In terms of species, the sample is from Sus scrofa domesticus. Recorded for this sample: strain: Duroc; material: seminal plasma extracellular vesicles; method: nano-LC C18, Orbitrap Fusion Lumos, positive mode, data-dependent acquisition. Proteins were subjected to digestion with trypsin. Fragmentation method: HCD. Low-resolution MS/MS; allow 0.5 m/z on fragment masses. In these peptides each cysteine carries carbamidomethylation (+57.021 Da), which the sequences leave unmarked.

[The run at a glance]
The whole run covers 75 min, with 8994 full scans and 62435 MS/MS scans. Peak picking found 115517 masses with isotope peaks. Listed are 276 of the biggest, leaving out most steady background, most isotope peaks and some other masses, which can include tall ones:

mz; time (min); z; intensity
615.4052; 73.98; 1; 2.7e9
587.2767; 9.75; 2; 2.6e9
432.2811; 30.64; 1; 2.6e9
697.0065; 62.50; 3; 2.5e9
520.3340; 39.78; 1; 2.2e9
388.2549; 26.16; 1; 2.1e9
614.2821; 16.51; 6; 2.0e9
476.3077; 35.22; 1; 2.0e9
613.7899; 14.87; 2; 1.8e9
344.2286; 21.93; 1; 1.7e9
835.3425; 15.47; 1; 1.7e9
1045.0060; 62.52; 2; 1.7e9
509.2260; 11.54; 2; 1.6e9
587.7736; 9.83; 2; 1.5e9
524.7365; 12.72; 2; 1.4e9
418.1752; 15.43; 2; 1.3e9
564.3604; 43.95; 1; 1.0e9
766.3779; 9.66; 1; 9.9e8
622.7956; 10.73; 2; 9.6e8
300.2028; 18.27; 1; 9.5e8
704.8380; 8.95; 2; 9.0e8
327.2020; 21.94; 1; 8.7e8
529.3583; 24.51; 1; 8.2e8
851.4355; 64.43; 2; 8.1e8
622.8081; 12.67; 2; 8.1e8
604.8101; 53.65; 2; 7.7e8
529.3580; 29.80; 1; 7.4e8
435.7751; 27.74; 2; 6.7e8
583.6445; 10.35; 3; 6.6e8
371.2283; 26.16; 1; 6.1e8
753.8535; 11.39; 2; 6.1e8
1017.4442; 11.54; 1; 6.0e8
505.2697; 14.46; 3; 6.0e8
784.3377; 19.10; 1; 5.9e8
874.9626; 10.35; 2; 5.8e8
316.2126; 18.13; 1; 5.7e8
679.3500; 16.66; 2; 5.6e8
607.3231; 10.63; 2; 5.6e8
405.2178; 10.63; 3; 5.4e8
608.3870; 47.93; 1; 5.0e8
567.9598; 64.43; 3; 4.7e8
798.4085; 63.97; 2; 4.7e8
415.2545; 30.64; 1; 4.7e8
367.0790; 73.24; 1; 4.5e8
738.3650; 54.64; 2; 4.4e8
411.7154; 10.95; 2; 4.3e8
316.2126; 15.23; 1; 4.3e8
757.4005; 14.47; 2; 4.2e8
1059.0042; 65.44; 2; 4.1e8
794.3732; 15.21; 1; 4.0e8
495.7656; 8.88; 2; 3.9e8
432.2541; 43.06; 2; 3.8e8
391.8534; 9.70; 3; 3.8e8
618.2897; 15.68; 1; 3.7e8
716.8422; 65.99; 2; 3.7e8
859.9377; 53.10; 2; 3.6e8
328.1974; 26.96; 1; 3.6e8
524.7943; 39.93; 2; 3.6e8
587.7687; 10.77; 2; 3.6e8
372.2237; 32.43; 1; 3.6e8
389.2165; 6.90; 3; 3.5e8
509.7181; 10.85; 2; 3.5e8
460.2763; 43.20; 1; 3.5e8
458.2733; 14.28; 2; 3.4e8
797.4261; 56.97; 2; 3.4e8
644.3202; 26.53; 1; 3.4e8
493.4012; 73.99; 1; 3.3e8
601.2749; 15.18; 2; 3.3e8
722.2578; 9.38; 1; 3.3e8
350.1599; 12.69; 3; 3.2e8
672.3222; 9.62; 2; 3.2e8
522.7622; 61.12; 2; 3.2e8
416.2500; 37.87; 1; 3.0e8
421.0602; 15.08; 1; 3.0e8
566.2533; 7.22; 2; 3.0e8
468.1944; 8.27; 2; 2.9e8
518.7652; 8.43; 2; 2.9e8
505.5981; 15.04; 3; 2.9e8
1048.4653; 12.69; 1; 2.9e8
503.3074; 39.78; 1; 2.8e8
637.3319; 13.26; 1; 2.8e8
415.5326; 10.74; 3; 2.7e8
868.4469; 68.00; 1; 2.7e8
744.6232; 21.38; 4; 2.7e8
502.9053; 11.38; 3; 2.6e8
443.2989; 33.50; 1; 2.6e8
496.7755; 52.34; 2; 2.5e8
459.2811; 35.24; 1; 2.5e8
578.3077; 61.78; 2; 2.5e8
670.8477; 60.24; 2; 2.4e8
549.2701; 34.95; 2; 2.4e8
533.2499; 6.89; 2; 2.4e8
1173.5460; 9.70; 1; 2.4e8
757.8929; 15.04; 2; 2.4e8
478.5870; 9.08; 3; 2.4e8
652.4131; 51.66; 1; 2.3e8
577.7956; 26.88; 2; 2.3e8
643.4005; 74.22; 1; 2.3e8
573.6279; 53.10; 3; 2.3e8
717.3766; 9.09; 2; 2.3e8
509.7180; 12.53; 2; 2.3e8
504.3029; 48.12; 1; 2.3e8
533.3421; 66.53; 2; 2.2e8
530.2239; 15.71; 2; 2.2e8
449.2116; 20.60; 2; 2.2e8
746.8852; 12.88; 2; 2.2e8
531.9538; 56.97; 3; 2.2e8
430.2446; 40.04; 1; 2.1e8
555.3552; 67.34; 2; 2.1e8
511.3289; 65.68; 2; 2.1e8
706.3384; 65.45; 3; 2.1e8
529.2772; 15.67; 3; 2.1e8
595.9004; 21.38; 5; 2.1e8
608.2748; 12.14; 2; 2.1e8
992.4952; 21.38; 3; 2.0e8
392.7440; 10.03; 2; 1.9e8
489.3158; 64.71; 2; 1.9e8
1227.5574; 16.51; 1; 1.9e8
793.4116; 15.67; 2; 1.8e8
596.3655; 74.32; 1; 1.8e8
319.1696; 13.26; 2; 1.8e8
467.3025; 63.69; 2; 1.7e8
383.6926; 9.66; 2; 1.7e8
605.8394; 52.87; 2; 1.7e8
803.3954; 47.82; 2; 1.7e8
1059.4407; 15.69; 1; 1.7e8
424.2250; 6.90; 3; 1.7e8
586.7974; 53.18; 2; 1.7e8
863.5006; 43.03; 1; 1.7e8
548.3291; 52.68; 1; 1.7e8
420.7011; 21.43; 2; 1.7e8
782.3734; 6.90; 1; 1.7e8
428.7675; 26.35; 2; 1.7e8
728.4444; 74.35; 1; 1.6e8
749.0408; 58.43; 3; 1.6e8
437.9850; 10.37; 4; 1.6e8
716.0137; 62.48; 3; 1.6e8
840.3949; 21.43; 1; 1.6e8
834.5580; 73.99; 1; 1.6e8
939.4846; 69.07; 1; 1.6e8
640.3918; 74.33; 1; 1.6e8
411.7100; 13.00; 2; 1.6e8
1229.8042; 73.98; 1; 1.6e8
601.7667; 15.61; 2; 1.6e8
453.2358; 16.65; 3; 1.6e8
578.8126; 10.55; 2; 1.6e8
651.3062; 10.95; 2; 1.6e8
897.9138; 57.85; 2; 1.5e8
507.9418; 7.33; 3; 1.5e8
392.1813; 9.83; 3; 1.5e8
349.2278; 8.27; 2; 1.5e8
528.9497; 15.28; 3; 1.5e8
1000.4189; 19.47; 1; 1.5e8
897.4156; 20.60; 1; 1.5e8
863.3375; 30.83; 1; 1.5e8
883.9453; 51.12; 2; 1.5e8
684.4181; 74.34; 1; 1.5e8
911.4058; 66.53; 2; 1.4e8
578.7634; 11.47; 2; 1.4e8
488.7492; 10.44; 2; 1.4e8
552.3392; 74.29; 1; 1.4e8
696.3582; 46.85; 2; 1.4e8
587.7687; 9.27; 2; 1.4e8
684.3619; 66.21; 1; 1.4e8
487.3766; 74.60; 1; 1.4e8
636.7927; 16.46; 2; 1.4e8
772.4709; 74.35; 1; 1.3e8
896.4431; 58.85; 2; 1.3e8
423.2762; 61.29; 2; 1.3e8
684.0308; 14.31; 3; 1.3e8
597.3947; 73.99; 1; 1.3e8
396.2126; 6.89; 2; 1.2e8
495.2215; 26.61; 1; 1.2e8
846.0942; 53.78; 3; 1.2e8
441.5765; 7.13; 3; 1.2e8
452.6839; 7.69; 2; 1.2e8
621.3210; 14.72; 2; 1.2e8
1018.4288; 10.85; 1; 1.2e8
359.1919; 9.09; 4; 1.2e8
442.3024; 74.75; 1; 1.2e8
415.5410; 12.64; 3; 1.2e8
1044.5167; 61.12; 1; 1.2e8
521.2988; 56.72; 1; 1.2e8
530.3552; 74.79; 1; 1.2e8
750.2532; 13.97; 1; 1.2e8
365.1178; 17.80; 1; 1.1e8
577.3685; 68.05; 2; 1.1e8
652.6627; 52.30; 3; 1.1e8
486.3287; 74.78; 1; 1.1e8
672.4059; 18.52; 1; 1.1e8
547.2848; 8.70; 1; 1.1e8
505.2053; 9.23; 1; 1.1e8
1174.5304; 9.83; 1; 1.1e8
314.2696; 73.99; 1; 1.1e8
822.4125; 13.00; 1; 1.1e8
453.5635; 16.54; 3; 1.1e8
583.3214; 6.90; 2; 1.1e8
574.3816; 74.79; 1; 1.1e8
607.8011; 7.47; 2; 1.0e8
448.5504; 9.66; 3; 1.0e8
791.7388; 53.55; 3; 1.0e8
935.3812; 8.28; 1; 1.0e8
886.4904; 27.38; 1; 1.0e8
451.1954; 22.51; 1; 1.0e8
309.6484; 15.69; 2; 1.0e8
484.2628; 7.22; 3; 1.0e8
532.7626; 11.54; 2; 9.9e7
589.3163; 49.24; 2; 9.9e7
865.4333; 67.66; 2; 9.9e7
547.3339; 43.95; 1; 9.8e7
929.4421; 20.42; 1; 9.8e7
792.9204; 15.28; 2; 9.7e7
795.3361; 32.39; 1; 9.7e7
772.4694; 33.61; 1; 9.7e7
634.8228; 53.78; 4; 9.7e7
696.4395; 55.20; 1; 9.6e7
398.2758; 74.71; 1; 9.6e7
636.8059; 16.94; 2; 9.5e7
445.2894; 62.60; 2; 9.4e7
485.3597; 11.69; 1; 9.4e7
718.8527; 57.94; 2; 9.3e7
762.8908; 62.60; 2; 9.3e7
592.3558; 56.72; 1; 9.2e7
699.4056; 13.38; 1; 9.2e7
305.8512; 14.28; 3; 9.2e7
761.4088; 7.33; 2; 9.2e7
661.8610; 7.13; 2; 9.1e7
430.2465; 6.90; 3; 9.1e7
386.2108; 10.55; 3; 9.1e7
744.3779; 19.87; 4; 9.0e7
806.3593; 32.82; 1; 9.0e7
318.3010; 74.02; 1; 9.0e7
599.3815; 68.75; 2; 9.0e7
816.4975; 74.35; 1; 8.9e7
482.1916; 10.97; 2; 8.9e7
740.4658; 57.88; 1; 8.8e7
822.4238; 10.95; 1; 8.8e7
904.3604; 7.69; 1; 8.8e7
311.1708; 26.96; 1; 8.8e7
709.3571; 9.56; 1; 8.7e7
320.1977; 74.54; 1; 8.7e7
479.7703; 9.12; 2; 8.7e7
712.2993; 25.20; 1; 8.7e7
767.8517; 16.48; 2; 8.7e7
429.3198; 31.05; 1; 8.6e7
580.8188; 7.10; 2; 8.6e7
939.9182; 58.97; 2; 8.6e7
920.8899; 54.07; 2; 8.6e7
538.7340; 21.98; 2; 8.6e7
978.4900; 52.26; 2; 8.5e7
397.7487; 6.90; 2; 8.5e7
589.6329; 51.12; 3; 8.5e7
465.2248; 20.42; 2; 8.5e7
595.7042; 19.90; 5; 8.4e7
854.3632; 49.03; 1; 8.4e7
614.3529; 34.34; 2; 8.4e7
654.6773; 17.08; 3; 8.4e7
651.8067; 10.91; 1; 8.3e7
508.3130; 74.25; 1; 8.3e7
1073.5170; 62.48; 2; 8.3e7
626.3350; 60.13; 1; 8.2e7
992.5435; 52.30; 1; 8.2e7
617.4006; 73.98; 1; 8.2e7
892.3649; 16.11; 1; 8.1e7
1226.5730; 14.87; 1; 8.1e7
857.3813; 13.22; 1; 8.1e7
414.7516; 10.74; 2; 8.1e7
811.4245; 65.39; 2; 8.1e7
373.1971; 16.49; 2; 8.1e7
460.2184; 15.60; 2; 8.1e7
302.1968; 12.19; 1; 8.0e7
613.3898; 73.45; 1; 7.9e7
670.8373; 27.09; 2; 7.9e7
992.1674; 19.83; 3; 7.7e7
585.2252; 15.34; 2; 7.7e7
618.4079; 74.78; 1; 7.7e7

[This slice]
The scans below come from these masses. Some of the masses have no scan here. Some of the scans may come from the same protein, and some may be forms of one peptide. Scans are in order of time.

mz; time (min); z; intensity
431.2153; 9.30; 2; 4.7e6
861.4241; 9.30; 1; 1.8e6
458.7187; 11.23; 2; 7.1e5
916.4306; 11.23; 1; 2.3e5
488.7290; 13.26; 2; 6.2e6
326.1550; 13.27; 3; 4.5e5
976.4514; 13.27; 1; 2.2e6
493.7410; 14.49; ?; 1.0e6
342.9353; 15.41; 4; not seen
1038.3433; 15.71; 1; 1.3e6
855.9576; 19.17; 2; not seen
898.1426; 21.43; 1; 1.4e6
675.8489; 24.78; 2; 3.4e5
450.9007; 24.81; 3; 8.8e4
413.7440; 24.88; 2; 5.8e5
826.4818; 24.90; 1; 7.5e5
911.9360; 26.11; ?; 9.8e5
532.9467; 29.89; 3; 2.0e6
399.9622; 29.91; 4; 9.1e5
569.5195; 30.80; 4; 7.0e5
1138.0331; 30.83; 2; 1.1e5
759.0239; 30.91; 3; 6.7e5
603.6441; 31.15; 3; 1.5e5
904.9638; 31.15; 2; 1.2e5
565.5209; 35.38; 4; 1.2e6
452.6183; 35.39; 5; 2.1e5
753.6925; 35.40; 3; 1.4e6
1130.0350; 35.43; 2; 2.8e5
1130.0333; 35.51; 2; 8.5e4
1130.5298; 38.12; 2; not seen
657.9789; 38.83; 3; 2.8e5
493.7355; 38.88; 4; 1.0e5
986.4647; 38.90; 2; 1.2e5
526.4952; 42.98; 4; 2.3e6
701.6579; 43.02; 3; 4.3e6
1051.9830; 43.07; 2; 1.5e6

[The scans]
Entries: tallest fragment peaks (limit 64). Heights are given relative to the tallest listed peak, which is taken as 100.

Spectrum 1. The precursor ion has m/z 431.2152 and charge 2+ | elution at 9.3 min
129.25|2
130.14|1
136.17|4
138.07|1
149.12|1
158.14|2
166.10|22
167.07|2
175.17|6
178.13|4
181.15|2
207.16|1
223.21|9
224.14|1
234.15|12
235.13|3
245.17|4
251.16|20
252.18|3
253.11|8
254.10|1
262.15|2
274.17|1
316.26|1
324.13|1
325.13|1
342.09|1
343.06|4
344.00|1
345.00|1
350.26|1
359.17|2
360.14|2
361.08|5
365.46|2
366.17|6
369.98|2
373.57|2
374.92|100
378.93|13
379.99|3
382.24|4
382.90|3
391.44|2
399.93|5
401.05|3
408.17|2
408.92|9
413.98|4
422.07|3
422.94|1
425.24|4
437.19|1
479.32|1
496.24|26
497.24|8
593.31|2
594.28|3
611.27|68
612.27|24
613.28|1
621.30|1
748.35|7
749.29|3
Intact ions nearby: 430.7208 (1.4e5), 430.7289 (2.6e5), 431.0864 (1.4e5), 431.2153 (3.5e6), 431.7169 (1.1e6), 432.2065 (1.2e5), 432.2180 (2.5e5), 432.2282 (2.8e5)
Annotation: 175.17 -> y1+, 425.24 -> y3+, 496.24 -> y4+, 611.27 -> y5+, 748.35 -> y6+, 374.92 -> y6++, 251.16 -> b2+, 366.17 -> b3+, 158.14 -> y1-NH3+, 245.17 -> y2-NH3+, 593.31 -> y5-H2O+, 594.28 -> y5-NH3+, 234.15 -> b2-NH3+, 223.21 -> a2+, 136.17 -> imm(Y), 497.24 -> y4+ isotope, 612.27 -> y5+ isotope, 749.29 -> y6+ isotope
Hits:
  IHDAYSR (99%)

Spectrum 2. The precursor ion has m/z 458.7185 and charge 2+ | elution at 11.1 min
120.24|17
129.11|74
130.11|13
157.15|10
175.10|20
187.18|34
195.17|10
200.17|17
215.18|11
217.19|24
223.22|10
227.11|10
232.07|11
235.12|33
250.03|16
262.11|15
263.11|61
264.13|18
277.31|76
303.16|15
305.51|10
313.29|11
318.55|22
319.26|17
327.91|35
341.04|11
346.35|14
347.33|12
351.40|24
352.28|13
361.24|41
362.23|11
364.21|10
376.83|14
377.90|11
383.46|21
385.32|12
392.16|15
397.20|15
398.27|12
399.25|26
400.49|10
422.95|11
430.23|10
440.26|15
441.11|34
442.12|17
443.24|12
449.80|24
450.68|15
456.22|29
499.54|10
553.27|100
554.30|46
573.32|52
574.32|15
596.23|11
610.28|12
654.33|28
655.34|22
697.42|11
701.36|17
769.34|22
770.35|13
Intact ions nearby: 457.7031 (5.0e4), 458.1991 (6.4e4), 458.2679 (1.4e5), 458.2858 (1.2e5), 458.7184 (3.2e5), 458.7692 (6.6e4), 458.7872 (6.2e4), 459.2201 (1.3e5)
Annotation: 175.10 -> y1+, 262.11 -> y2+, 399.25 -> y3+, 456.22 -> y4+, 553.27 -> y5+, 277.31 -> y5++, 654.33 -> y6+, 327.91 -> y6++, 769.34 -> y7+, 385.32 -> y7++, 263.11 -> b2+, 364.21 -> b3+, 235.12 -> a2+, 449.80 -> prec-H2O++, 554.30 -> y5+ isotope, 770.35 -> y7+ isotope
Hits:
  FDTPGHSR (99%)

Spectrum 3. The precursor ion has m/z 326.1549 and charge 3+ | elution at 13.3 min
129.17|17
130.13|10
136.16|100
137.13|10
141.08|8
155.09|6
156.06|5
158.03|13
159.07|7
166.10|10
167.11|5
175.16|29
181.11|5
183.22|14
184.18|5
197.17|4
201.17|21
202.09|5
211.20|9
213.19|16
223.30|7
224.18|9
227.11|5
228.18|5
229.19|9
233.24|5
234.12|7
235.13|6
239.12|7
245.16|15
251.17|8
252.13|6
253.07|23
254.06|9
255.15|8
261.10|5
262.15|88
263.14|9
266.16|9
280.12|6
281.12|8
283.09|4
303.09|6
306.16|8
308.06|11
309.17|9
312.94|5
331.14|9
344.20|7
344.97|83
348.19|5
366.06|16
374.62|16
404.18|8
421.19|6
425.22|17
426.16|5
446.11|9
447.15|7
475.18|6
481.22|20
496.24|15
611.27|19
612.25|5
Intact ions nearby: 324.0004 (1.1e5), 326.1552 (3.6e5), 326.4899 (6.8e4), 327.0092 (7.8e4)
Relative to scan 1, the neutral mass is about 115.03 Da heavier. Shared peaks include that scan's y1+, y3+, y4+, y5+ and y6++. Shifted by that mass: scan 1's b3+ to 481.22 (b4+ here).
Annotation: 175.16 -> y1+, 262.15 -> y2+, 425.22 -> y3+, 213.19 -> y3++, 496.24 -> y4+, 611.27 -> y5+, 306.16 -> y5++, 374.62 -> y6++, 229.19 -> b2+, 481.22 -> b4+, 245.16 -> y2-NH3+, 348.19 -> b3-H2O+, 201.17 -> a2+, 136.16 -> imm(Y), 426.16 -> y3+ isotope, 612.25 -> y5+ isotope
Hits:
  DIHDAYSR (99%)

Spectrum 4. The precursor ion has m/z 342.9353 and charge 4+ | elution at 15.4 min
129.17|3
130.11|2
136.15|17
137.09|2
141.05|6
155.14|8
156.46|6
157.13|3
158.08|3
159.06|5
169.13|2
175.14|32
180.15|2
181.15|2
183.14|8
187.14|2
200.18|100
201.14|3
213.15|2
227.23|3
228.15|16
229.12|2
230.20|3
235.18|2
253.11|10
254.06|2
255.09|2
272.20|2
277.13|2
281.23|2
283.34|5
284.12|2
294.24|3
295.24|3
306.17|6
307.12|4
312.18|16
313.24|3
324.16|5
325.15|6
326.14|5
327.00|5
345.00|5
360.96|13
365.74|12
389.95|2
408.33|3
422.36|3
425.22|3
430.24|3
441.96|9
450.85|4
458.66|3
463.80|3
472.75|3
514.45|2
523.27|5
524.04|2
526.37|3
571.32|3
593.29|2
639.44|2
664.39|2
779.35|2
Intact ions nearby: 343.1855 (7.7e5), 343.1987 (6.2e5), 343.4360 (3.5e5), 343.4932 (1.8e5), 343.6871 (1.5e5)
Annotation: 175.14 -> y1+, 312.18 -> y2+, 425.22 -> y3+, 526.37 -> y4+, 639.44 -> y5+, 441.96 -> y7++, 523.27 -> y8++, 253.11 -> b2+, 324.16 -> b3+, 365.74 -> b6++, 306.17 -> b3-H2O+, 136.15 -> imm(Y)
Hits:
  HDAYSRLTIHR (99%)

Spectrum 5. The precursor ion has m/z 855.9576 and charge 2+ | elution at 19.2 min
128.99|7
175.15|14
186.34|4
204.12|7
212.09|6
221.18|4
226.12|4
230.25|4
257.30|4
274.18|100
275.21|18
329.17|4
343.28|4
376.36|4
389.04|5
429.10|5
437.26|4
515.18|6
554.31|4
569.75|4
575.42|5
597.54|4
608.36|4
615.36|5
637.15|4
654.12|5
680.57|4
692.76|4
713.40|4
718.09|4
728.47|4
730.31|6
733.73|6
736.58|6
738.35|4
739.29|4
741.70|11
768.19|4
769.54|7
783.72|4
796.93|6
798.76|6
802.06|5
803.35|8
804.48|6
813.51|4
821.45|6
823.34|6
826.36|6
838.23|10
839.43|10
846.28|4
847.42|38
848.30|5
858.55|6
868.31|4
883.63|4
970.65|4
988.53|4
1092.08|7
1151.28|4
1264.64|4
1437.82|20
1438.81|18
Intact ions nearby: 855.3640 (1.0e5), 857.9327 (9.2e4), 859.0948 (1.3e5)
Annotation: 175.15 -> y1+, 274.18 -> y2+, 230.25 -> b3+, 329.17 -> b4+, 515.18 -> b6+, 970.65 -> b9+, 1437.82 -> b13+, 257.30 -> y2-NH3+, 212.09 -> b3-H2O+, 741.70 -> y12++ or y6+, 847.42 -> prec-H2O++, 1438.81 -> b13+ isotope
Hits:
  ASAVGERLWSHKDVR (99%)

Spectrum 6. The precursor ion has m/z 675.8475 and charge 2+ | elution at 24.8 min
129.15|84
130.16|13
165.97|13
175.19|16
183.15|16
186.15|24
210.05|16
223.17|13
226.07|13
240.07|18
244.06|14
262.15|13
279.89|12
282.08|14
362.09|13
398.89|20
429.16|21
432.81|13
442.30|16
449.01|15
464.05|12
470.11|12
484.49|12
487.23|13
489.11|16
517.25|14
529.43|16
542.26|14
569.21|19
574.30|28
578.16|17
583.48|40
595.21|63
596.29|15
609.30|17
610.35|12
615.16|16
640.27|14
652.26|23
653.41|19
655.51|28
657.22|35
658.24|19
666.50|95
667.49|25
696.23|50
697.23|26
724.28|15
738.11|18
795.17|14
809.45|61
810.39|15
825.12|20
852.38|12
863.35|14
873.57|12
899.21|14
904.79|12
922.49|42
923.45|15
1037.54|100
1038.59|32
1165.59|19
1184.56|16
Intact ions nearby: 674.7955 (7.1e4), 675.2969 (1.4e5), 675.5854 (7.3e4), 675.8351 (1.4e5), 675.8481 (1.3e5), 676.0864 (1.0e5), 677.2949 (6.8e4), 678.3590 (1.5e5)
Annotation: 175.19 -> y1+, 595.21 -> y4+, 696.23 -> y5+, 809.45 -> y6+, 922.49 -> y7+, 1037.54 -> y8+, 1165.59 -> y9+, 583.48 -> y9++, 186.15 -> b2+, 429.16 -> b4+, 542.26 -> b5+, 655.51 -> b6+, 578.16 -> y4-NH3+, 666.50 -> prec-H2O++, 596.29 -> y4+ isotope, 697.23 -> y5+ isotope, 810.39 -> y6+ isotope, 923.45 -> y7+ isotope, 1038.59 -> y8+ isotope
Hits:
  GQKDLLTPCYR (99%)

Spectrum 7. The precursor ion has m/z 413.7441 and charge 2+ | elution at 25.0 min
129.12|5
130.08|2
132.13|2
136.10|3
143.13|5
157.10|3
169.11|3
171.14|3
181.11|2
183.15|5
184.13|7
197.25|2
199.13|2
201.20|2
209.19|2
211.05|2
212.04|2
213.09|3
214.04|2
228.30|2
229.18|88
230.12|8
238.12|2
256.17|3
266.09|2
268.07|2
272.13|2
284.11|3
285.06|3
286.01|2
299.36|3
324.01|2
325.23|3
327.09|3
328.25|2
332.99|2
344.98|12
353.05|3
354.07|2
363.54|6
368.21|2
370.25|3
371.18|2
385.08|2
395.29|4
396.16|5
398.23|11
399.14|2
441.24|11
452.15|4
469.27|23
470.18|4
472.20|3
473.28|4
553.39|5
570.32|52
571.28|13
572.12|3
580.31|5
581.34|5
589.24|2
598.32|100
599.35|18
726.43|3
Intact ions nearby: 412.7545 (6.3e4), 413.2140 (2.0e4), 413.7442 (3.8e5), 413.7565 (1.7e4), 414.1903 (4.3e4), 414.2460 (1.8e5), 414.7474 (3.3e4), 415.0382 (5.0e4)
Annotation: 132.13 -> y1+, 229.18 -> y2+, 327.09 -> b3+, 398.23 -> b4+, 469.27 -> b5+, 598.32 -> b6+, 580.31 -> b6-H2O+, 129.12 -> a1+, 441.24 -> a5+, 570.32 -> a6+, 399.14 -> b4+ isotope, 470.18 -> b5+ isotope, 599.35 -> b6+ isotope
Hits:
  RGIAAEPL (99%)

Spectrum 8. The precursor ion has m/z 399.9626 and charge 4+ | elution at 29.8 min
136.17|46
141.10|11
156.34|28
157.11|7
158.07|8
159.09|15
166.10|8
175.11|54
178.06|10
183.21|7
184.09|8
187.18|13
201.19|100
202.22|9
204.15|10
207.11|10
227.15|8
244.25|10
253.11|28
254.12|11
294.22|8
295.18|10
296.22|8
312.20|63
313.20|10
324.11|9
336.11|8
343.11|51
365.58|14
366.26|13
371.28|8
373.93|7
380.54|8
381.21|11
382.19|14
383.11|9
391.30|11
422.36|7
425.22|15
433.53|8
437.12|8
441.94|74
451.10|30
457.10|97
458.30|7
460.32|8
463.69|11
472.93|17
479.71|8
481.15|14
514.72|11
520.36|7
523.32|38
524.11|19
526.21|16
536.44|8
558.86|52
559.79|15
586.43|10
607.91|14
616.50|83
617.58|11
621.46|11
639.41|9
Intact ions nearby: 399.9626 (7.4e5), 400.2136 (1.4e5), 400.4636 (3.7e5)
Against scan 4, this peptide measures about 228.11 Da heavier. Shared peaks include that scan's y1+, y2+, y3+, y4+, y5+, y7++ and y8++. Moved by the same mass, divided by the ion's charge: scan 4's b2+ to 481.15 (b4+ here), b6++ to 479.71 (b8++ here).
Annotation: 175.11 -> y1+, 312.20 -> y2+, 425.22 -> y3+, 526.21 -> y4+, 639.41 -> y5+, 441.94 -> y7++, 523.32 -> y8++, 558.86 -> y9++, 616.50 -> y10++, 457.10 -> y11+++, 481.15 -> b4+, 479.71 -> b8++, 536.44 -> b9++, 158.07 -> y1-NH3+, 201.19 -> a2+, 136.17 -> imm(Y)
Hits:
  DIHDAYSRLTIHR (99%)

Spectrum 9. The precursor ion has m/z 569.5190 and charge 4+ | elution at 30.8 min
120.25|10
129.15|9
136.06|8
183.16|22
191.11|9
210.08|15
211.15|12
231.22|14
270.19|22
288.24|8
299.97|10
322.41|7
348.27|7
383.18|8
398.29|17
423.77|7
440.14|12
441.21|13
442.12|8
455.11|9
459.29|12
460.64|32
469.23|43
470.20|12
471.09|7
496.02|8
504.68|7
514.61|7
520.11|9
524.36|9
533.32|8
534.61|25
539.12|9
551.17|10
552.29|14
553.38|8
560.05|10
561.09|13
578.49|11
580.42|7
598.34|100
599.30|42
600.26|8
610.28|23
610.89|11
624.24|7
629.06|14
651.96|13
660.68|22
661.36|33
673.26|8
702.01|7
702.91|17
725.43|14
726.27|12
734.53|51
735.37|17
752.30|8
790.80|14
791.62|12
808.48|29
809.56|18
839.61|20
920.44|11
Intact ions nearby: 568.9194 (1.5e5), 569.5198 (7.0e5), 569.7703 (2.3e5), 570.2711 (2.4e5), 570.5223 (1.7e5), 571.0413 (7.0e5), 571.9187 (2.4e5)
Compared with scan 7, this peptide measures about 1448.57 Da heavier. The peaks in common include scan 7's b4+, b5+ and b6+.
Annotation: 459.29 -> y3+, 725.43 -> y5+, 610.28 -> y9++, 660.68 -> y10++, 734.53 -> y11++, 790.80 -> y12++, 839.61 -> y13++, 398.29 -> b4+, 469.23 -> b5+, 598.34 -> b6+, 299.97 -> b6++, 348.27 -> b7++, 808.48 -> b8+, 580.42 -> b6-H2O+, 129.15 -> a1+, 441.21 -> y3-H2O+ or y10+++, 651.96 -> y10-H2O++ or b17+++, 120.25 -> imm(F), 136.06 -> imm(Y), 470.20 -> b5+ isotope, 599.30 -> b6+ isotope, 809.56 -> b8+ isotope
Hits:
  RGIAAEPLFTGYCNHEHRM(+15.99) (95%)

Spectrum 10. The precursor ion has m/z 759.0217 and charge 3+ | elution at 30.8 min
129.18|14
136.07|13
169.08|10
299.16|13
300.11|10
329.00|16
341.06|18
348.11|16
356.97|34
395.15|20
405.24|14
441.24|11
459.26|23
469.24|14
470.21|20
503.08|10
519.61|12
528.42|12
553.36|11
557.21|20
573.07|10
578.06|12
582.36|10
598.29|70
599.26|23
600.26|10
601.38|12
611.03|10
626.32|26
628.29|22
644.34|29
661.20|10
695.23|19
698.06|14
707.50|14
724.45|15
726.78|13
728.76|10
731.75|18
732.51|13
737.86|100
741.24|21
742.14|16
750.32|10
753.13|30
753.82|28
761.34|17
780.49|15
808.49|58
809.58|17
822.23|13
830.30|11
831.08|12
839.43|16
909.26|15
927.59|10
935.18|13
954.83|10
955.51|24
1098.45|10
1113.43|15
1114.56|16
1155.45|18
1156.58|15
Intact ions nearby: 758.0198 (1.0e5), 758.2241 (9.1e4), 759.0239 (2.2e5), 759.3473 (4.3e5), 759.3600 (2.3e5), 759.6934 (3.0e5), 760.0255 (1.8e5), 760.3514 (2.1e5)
The same neutral mass as scan 9, in a different charge state and at about the same time. Recurring here: scan 9's b5+, b6+, b8+ and y3+.
Annotation: 459.26 -> y3+, 661.20 -> y10++, 469.24 -> b5+, 598.29 -> b6+, 695.23 -> b7+, 808.49 -> b8+, 955.51 -> b9+, 1113.43 -> b11+, 557.21 -> b11++, 909.26 -> b16++, 129.18 -> a1+, 299.16 -> a3+, 839.43 -> y6+ or y13++, 753.13 -> prec-H2O+++, 136.07 -> imm(Y), 599.26 -> b6+ isotope, 809.58 -> b8+ isotope
Hits:
  RGIAAEPLFTGYCNHEHRM(+15.99) (95%)

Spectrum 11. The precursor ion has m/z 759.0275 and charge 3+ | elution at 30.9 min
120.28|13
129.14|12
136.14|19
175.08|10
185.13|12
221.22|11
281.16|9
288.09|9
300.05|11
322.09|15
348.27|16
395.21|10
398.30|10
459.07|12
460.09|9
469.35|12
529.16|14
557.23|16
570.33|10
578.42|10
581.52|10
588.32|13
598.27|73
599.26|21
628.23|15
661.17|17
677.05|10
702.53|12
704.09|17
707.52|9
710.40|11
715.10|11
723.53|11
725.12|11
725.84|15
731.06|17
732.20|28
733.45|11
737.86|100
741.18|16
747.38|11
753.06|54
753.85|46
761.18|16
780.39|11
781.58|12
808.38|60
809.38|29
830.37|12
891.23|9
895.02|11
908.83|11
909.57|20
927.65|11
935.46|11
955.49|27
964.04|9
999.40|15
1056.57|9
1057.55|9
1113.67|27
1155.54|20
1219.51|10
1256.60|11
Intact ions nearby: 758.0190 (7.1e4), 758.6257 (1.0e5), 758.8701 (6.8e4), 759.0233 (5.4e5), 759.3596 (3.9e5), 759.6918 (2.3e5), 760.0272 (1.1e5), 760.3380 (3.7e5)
The same neutral mass as scan 9, in a different charge state and at about the same time. Recurring here: that scan's b4+, b6+, b7++, b8+, y3+ and y10++.
Annotation: 322.09 -> y2+, 459.07 -> y3+, 588.32 -> y4+, 999.40 -> y7+, 1219.51 -> y9+, 661.17 -> y10++, 398.30 -> b4+, 598.27 -> b6+, 348.27 -> b7++, 808.38 -> b8+, 955.49 -> b9+, 1056.57 -> b10+, 1113.67 -> b11+, 557.23 -> b11++, 908.83 -> b16++, 895.02 -> y14-H2O++, 129.14 -> a1+, 780.39 -> a8+, 469.35 -> b9-H2O++ or b5+, 753.06 -> prec-H2O+++, 136.14 -> imm(Y), 599.26 -> b6+ isotope, 809.38 -> b8+ isotope
Hits:
  RGIAAEPLFTGYCNHEHRM(+15.99) (99%)

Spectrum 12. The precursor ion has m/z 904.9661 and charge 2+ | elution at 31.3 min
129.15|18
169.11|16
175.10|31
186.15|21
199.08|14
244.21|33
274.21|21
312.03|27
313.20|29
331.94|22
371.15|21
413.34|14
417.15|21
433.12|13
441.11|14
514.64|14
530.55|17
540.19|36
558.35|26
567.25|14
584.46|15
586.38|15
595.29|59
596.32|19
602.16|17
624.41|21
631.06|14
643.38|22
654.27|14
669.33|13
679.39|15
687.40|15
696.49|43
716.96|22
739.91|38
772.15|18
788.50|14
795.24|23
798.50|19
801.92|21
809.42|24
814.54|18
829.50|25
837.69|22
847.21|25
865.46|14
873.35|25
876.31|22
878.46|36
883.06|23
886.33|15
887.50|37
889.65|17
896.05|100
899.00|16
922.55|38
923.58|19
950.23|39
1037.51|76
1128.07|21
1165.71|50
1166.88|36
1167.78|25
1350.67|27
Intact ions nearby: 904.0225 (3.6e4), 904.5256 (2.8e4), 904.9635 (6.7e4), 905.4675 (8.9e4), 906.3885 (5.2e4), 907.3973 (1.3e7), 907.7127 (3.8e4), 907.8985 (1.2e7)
Relative to scan 6, this peptide measures about 458.24 Da heavier. Recurring here: scan 6's y1+, y4+, y5+, y6+, y7+, y8+ and y9+. Moved by the same mass: scan 6's b4+ to 887.50 (b8+ here).
Annotation: 175.10 -> y1+, 595.29 -> y4+, 696.49 -> y5+, 809.42 -> y6+, 922.55 -> y7+, 1037.51 -> y8+, 1165.71 -> y9+, 1350.67 -> y11+, 739.91 -> y12++, 274.21 -> b2+, 887.50 -> b8+, 679.39 -> y5-NH3+, 313.20 -> b3-H2O+, 896.05 -> prec-H2O++, 596.32 -> y4+ isotope, 923.58 -> y7+ isotope, 1166.88 -> y9+ isotope
Hits:
  SWGKGQKDLLTPCYR (99%)

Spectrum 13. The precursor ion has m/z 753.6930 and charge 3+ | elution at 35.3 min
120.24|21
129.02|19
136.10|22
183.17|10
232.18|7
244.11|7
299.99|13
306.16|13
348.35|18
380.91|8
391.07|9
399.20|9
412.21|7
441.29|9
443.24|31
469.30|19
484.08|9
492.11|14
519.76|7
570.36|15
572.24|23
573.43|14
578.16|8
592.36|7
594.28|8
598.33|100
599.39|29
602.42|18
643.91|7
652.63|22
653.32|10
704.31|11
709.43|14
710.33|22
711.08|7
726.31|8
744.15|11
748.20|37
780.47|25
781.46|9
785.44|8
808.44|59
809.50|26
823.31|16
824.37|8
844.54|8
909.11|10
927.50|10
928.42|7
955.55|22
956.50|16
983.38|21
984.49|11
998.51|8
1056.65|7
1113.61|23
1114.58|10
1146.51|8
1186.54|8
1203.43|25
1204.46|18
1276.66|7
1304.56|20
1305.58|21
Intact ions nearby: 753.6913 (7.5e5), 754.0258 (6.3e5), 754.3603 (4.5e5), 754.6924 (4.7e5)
Relative to scan 10, this peptide measures about 15.99 Da lighter. Shared peaks include scan 10's b5+, b6+, b8+, b9+, b11+ and b16++. Shifted by that mass: scan 10's y3+ to 443.24.
Annotation: 306.16 -> y2+, 443.24 -> y3+, 572.24 -> y4+, 709.43 -> y5+, 823.31 -> y6+, 412.21 -> y6++, 983.38 -> y7+, 492.11 -> y7++, 1146.51 -> y8+, 1203.43 -> y9+, 602.42 -> y9++, 1304.56 -> y10+, 726.31 -> y11++, 469.30 -> b5+, 598.33 -> b6+, 299.99 -> b6++, 348.35 -> b7++, 808.44 -> b8+, 955.55 -> b9+, 1056.65 -> b10+, 1113.61 -> b11+, 1276.66 -> b12+, 844.54 -> b15++, 909.11 -> b16++, 704.31 -> b18+++, 1186.54 -> y9-NH3+, 643.91 -> y10-H2O++, 519.76 -> b10-H2O++, 129.02 -> a1+, 441.29 -> a5+, 570.36 -> a6+, 780.47 -> a8+, 710.33 -> b13-NH3++ or b13-H2O++, 136.10 -> imm(Y), 599.39 -> b6+ isotope, 809.50 -> b8+ isotope, 824.37 -> y6+ isotope, 956.50 -> b9+ isotope, 984.49 -> y7+ isotope, 1114.58 -> b11+ isotope, 1204.46 -> y9+ isotope, 1305.58 -> y10+ isotope
Hits:
  RGIAAEPLFTGYCNHEHRM (99%)

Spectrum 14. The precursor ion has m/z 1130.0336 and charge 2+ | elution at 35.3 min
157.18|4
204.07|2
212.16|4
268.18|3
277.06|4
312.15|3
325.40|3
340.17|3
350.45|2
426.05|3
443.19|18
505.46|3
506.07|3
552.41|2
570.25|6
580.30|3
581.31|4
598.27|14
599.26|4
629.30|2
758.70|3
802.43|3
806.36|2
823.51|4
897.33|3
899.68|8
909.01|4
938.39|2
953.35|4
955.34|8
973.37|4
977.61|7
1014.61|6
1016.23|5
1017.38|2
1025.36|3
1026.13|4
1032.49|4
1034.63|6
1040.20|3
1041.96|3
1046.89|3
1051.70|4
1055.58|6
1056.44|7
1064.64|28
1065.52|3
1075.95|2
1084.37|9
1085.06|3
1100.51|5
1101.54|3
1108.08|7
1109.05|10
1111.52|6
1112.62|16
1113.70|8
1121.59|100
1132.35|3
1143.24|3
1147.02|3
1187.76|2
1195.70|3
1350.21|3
The same neutral mass as scan 13, in a different charge state and at about the same time. The peaks in common include scan 13's b6+, b9+, b10+, y3+ and y6+.
Annotation: 443.19 -> y3+, 823.51 -> y6+, 598.27 -> b6+, 955.34 -> b9+, 1056.44 -> b10+, 426.05 -> y3-NH3+, 806.36 -> y6-NH3+, 580.30 -> b6-H2O+, 581.31 -> b6-NH3+, 938.39 -> b9-NH3+, 570.25 -> a6+, 599.26 -> b6+ isotope
Hits:
  RGIAAEPLFTGYCNHEHRM (99%)

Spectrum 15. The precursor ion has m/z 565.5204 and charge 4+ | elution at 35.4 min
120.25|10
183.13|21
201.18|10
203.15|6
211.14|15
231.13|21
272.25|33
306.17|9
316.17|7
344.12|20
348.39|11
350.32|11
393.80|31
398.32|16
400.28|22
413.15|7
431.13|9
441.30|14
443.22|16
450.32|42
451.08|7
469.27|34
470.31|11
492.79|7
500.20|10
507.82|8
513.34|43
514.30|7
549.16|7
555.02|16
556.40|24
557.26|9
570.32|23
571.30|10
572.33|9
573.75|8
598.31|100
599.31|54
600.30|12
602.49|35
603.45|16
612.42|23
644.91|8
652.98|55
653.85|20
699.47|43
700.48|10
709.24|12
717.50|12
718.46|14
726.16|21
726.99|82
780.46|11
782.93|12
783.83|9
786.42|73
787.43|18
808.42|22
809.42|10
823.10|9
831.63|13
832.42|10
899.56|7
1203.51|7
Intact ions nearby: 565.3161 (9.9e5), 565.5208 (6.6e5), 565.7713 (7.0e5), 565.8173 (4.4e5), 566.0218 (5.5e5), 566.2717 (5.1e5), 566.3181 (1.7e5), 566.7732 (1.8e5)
The same neutral mass as scan 13, at another charge and at about the same time. The peaks in common include scan 13's b7++, b8+, y2+, y3+, y5+, y9+, y9++ and y11++.
Annotation: 306.17 -> y2+, 443.22 -> y3+, 709.24 -> y5+, 573.75 -> y8++, 1203.51 -> y9+, 602.49 -> y9++, 652.98 -> y10++, 726.16 -> y11++, 782.93 -> y12++, 831.63 -> y13++, 398.32 -> b4+, 469.27 -> b5+, 598.31 -> b6+, 348.39 -> b7++, 808.42 -> b8+, 717.50 -> y11-H2O++, 441.30 -> a5+, 570.32 -> a6+, 780.46 -> a8+, 120.25 -> imm(F), 470.31 -> b5+ isotope, 809.42 -> b8+ isotope
Hits:
  RGIAAEPLFTGYCNHEHRM (99%)

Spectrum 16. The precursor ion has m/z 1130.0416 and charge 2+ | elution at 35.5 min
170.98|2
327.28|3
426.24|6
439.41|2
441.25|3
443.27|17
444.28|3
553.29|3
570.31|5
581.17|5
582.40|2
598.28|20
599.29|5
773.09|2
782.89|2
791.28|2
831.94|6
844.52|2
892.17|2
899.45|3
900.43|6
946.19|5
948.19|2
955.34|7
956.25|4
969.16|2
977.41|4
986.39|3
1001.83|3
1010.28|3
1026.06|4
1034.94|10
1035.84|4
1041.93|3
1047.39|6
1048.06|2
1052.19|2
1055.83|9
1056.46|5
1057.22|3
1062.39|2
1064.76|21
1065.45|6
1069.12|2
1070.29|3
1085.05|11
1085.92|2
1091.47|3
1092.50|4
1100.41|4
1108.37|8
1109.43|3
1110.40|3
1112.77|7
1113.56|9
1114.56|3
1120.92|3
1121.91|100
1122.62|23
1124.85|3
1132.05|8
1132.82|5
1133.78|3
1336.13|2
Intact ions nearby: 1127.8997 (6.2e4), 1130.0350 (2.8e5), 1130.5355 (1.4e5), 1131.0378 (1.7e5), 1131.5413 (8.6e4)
Same neutral mass as scan 13, in a different charge state and at about the same time. Shared peaks include that scan's b6+, b10+, b11+ and y3+.
Annotation: 443.27 -> y3+, 782.89 -> y12++, 327.28 -> b3+, 598.28 -> b6+, 1056.46 -> b10+, 1113.56 -> b11+, 1055.83 -> b18++, 426.24 -> y3-NH3+, 581.17 -> b6-NH3+, 791.28 -> b8-NH3+, 441.25 -> a5+, 570.31 -> a6+, 1121.91 -> prec-NH3++, 444.28 -> y3+ isotope, 599.29 -> b6+ isotope, 1114.56 -> b11+ isotope
Hits:
  RGIAAEPLFTGYCNHEHRM (90%)

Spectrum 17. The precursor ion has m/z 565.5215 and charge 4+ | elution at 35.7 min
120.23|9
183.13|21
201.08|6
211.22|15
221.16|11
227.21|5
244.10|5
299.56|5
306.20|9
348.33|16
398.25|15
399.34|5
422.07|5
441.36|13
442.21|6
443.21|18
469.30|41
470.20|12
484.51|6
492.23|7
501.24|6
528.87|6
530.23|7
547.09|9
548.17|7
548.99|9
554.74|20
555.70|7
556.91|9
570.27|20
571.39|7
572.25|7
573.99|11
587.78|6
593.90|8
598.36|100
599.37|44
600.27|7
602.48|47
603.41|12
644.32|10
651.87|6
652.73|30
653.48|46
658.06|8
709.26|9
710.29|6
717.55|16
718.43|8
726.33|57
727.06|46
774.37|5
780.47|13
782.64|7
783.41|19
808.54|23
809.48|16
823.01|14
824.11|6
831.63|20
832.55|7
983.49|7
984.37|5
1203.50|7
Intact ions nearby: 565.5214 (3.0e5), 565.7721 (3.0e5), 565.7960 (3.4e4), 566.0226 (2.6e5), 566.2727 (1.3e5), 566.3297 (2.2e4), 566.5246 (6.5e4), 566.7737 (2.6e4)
The same neutral mass as scan 13, in a different charge state and at about the same time. The peaks in common include scan 13's y2+, y3+, y5+, y7+, y7++, y9+, y9++ and y11++.
Annotation: 306.20 -> y2+, 443.21 -> y3+, 709.26 -> y5+, 983.49 -> y7+, 492.23 -> y7++, 573.99 -> y8++, 1203.50 -> y9+, 602.48 -> y9++, 652.73 -> y10++, 726.33 -> y11++, 831.63 -> y13++, 554.74 -> y13+++, 398.25 -> b4+, 469.30 -> b5+, 598.36 -> b6+, 348.33 -> b7++, 808.54 -> b8+, 528.87 -> b10++, 441.36 -> a5+, 780.47 -> a8+, 120.23 -> imm(F), 399.34 -> b4+ isotope, 470.20 -> b5+ isotope, 599.37 -> b6+ isotope, 809.48 -> b8+ isotope, 984.37 -> y7+ isotope
Hits:
  RGIAAEPLFTGYCNHEHRM (99%)

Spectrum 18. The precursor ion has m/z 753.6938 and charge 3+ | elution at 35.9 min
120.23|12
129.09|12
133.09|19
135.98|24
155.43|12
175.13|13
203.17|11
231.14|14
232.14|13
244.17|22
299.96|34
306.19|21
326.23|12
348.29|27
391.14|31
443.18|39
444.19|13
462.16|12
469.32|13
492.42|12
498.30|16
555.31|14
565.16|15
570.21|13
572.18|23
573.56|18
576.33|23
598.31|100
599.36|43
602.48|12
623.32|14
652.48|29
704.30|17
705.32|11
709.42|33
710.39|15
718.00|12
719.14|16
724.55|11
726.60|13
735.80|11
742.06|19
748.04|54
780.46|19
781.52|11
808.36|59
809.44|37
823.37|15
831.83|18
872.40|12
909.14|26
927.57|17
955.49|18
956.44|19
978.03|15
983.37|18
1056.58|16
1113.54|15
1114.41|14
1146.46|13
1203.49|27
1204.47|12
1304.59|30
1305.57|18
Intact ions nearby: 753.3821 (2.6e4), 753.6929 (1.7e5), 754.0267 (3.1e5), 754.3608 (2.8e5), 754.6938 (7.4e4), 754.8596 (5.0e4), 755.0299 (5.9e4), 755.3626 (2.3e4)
The same precursor as scan 13. The peaks in common include that scan's y6+, y7+, y7++, y8+, y9+, y9++, y10+ and y11++.
Annotation: 306.19 -> y2+, 443.18 -> y3+, 572.18 -> y4+, 709.42 -> y5+, 823.37 -> y6+, 983.37 -> y7+, 492.42 -> y7++, 1146.46 -> y8+, 1203.49 -> y9+, 602.48 -> y9++, 1304.59 -> y10+, 726.60 -> y11++, 831.83 -> y13++, 469.32 -> b5+, 598.31 -> b6+, 299.96 -> b6++, 348.29 -> b7++, 808.36 -> b8+, 955.49 -> b9+, 1056.58 -> b10+, 1113.54 -> b11+, 719.14 -> b13++, 909.14 -> b16++, 704.30 -> b18+++, 129.09 -> a1+, 780.46 -> a8+, 748.04 -> prec-H2O+++, 120.23 -> imm(F), 135.98 -> imm(Y), 444.19 -> y3+ isotope, 599.36 -> b6+ isotope, 710.39 -> y5+ isotope, 809.44 -> b8+ isotope, 1204.47 -> y9+ isotope, 1305.57 -> y10+ isotope
Hits:
  RGIAAEPLFTGYCNHEHRM (99%)

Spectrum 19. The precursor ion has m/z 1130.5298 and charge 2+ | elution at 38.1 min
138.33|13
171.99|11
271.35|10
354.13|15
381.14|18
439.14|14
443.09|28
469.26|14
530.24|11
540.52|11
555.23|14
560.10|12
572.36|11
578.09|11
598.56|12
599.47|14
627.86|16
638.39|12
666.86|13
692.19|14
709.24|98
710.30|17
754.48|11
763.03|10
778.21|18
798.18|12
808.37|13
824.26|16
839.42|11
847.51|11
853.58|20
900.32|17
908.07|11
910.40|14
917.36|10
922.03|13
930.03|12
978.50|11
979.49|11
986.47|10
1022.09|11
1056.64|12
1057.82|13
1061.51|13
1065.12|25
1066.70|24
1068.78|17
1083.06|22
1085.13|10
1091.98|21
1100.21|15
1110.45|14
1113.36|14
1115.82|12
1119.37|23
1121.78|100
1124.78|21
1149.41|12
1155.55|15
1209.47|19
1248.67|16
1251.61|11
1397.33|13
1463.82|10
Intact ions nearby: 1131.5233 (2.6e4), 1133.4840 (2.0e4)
Compared with scan 16, this peptide measures about 0.98 Da heavier. The peaks in common include scan 16's b10+, b11+ and y3+.
Annotation: 443.09 -> y3+, 572.36 -> y4+, 709.24 -> y5+, 824.26 -> y6+, 469.26 -> b5+, 808.37 -> b8+, 1056.64 -> b10+, 1113.36 -> b11+, 555.23 -> y4-NH3+, 692.19 -> y5-NH3+, 381.14 -> b4-NH3+, 1121.78 -> prec-H2O++, 710.30 -> y5+ isotope
Hits:
  RGIAAEPLFTGYCN(+0.98)HEHRM (90%)

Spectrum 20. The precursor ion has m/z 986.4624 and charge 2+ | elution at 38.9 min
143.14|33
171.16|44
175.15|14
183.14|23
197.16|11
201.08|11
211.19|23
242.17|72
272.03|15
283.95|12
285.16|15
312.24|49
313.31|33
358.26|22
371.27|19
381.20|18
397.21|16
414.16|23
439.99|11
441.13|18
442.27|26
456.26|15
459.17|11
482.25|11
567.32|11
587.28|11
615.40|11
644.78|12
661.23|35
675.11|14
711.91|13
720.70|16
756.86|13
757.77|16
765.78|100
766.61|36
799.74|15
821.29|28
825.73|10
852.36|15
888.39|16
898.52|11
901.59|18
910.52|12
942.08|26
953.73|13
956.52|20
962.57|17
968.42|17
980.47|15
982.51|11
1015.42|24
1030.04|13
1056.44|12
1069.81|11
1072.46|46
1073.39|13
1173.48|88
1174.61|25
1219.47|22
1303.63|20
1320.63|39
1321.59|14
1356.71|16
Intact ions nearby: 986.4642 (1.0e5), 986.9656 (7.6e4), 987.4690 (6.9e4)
Annotation: 175.15 -> y1+, 312.24 -> y2+, 441.13 -> y3+, 852.36 -> y6+, 1015.42 -> y7+, 1072.46 -> y8+, 1173.48 -> y9+, 587.28 -> y9++, 1320.63 -> y10+, 661.23 -> y10++, 765.78 -> y12++, 901.59 -> y15++, 171.16 -> b2+, 242.17 -> b3+, 442.27 -> b5+, 143.14 -> a2+, 285.16 -> a4+, 1073.39 -> y8+ isotope, 1174.61 -> y9+ isotope, 1321.59 -> y10+ isotope
Hits:
  GIAAEPLFTGYCNHEHR (99%)

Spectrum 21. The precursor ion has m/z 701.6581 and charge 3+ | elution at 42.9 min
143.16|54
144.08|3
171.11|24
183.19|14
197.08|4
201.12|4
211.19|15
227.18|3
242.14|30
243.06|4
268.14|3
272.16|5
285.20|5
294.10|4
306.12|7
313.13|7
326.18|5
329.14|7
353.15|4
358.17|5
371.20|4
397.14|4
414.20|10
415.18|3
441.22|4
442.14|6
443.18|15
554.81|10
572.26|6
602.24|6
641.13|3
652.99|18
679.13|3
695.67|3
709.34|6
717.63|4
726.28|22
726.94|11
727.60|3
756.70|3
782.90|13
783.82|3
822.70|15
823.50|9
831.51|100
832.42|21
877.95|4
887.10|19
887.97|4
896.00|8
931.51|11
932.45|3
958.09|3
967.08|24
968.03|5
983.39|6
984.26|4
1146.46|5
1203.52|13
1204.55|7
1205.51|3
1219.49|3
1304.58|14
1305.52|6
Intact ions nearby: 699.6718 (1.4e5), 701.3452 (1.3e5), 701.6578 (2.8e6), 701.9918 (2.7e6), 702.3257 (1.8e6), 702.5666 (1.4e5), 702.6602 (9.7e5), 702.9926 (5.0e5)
Relative to scan 20, this peptide measures about 131.04 Da heavier. Recurring here: that scan's b2+, b3+ and b5+. Shifted by that mass: that scan's y1+ to 306.12 (y2+ here), y2+ to 443.18 (y3+ here), y3+ to 572.26 (y4+ here), y6+ to 983.39 (y7+ here), y7+ to 1146.46 (y8+ here).
Annotation: 306.12 -> y2+, 443.18 -> y3+, 572.26 -> y4+, 709.34 -> y5+, 983.39 -> y7+, 1146.46 -> y8+, 1203.52 -> y9+, 602.24 -> y9++, 1304.58 -> y10+, 652.99 -> y10++, 726.28 -> y11++, 782.90 -> y12++, 831.51 -> y13++, 554.81 -> y13+++, 896.00 -> y14++, 931.51 -> y15++, 967.08 -> y16++, 171.11 -> b2+, 242.14 -> b3+, 313.13 -> b4+, 442.14 -> b5+, 887.10 -> y14-H2O++, 143.16 -> a2+, 285.20 -> a4+, 414.20 -> a5+, 984.26 -> y7+ isotope, 1204.55 -> y9+ isotope, 1305.52 -> y10+ isotope
Hits:
  GIAAEPLFTGYCNHEHRM (99%)

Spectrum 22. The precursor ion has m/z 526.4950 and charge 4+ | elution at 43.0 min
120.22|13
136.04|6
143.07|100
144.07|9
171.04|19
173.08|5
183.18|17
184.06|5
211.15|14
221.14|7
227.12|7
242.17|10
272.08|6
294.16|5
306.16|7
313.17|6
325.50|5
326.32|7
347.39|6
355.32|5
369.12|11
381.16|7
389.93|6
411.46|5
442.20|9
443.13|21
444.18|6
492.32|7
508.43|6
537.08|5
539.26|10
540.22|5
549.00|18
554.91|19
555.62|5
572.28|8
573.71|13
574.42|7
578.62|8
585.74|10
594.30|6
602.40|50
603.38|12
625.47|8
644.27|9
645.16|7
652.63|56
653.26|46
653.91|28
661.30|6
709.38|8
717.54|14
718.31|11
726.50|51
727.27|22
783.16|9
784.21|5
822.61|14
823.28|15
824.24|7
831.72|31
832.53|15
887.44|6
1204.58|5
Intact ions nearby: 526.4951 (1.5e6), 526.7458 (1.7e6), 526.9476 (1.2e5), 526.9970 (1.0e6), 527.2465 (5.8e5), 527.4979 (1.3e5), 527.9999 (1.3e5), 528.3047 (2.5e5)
The same neutral mass as scan 21, at another charge and at about the same time. Shared peaks include scan 21's y4+, y5+, y9++, y10++, y11++, y12++, y13++ and y13+++.
Annotation: 306.16 -> y2+, 443.13 -> y3+, 572.28 -> y4+, 709.38 -> y5+, 355.32 -> y5++, 823.28 -> y6+, 492.32 -> y7++, 573.71 -> y8++, 602.40 -> y9++, 652.63 -> y10++, 726.50 -> y11++, 783.16 -> y12++, 831.72 -> y13++, 554.91 -> y13+++, 171.04 -> b2+, 242.17 -> b3+, 313.17 -> b4+, 442.20 -> b5+, 539.26 -> b6+, 143.07 -> a2+, 120.22 -> imm(F), 136.04 -> imm(Y), 444.18 -> y3+ isotope, 824.24 -> y6+ isotope
Hits:
  GIAAEPLFTGYCNHEHRM (99%)

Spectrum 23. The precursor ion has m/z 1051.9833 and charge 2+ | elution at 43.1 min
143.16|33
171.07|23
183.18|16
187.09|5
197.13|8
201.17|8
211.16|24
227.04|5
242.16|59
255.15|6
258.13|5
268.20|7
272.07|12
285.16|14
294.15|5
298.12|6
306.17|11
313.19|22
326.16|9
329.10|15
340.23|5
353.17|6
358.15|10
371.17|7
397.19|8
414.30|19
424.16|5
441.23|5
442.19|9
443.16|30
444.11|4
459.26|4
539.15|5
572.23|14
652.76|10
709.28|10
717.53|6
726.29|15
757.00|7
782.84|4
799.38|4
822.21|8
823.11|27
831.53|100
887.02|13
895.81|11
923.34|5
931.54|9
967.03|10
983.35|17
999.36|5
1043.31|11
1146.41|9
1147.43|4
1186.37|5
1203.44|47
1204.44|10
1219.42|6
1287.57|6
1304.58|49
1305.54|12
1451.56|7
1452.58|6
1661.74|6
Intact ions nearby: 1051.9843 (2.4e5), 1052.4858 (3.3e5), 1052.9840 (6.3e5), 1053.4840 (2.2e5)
The same neutral mass as scan 21, at another charge and at about the same time. Shared peaks include that scan's y10+, y10++, y11++, y12++, y13++, y14++, y15++ and y16++.
Annotation: 306.17 -> y2+, 443.16 -> y3+, 572.23 -> y4+, 709.28 -> y5+, 983.35 -> y7+, 1146.41 -> y8+, 1203.44 -> y9+, 1304.58 -> y10+, 652.76 -> y10++, 1451.56 -> y11+, 726.29 -> y11++, 782.84 -> y12++, 1661.74 -> y13+, 831.53 -> y13++, 895.81 -> y14++, 931.54 -> y15++, 967.03 -> y16++, 171.07 -> b2+, 242.16 -> b3+, 313.19 -> b4+, 442.19 -> b5+, 539.15 -> b6+, 799.38 -> b8+, 1186.37 -> y9-NH3+, 1287.57 -> y10-NH3+, 887.02 -> y14-H2O++, 424.16 -> b5-H2O+, 143.16 -> a2+, 285.16 -> a4+, 414.30 -> a5+, 444.11 -> y3+ isotope, 1147.43 -> y8+ isotope, 1204.44 -> y9+ isotope, 1305.54 -> y10+ isotope, 1452.58 -> y11+ isotope
Hits:
  GIAAEPLFTGYCNHEHRM (99%)

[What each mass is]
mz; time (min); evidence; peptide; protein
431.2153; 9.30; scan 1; IHDAYSR; HEXB
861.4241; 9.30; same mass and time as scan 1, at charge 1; IHDAYSR; HEXB
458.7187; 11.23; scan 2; FDTPGHSR; HEXB
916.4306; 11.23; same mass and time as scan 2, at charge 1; FDTPGHSR; HEXB
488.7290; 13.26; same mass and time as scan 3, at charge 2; DIHDAYSR; HEXB
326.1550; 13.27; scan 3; DIHDAYSR; HEXB
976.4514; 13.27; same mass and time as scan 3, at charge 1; DIHDAYSR; HEXB
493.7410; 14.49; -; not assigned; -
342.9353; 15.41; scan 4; HDAYSRLTIHR; HEXB
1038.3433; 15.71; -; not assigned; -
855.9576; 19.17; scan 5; ASAVGERLWSHKDVR; HEXB
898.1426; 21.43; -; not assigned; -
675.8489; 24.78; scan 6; GQKDLLTPCYR; HEXB
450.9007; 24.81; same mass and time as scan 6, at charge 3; GQKDLLTPCYR; HEXB
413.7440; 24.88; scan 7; RGIAAEPL; HEXB
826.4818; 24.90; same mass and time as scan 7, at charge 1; RGIAAEPL; HEXB
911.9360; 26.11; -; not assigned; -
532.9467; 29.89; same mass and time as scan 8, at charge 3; DIHDAYSRLTIHR; HEXB
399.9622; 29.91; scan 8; DIHDAYSRLTIHR; HEXB
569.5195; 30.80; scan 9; RGIAAEPLFTGYCNHEHRM(+15.99); HEXB
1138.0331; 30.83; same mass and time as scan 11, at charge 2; RGIAAEPLFTGYCNHEHRM(+15.99); HEXB
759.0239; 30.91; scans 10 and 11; RGIAAEPLFTGYCNHEHRM(+15.99); HEXB
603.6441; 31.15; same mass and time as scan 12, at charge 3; SWGKGQKDLLTPCYR; HEXB
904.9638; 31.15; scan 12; SWGKGQKDLLTPCYR; HEXB
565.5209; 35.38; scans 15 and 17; RGIAAEPLFTGYCNHEHRM; HEXB
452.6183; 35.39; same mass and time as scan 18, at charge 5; RGIAAEPLFTGYCNHEHRM; HEXB
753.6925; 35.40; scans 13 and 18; RGIAAEPLFTGYCNHEHRM; HEXB
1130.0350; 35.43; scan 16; RGIAAEPLFTGYCNHEHRM; HEXB
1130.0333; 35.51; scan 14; RGIAAEPLFTGYCNHEHRM; HEXB
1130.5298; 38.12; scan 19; RGIAAEPLFTGYCN(+0.98)HEHRM; HEXB
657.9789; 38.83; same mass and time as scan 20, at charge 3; GIAAEPLFTGYCNHEHR; HEXB
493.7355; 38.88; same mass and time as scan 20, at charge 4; GIAAEPLFTGYCNHEHR; HEXB
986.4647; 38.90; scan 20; GIAAEPLFTGYCNHEHR; HEXB
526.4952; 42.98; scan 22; GIAAEPLFTGYCNHEHRM; HEXB
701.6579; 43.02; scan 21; GIAAEPLFTGYCNHEHRM; HEXB
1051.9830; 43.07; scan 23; GIAAEPLFTGYCNHEHRM; HEXB

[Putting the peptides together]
- Scans 1, 2, 3, 4, 5, 6, 7, 8, 9, 10, 11, 12, 13, 14, 15, 16, 17, 18, 19, 20, 21, 22 and 23: 12 peptides of Beta-hexosaminidase subunit beta (HEXB, Q29548). These scans cover residues 263-285, 480-507 and 513-531 of its 531 residues.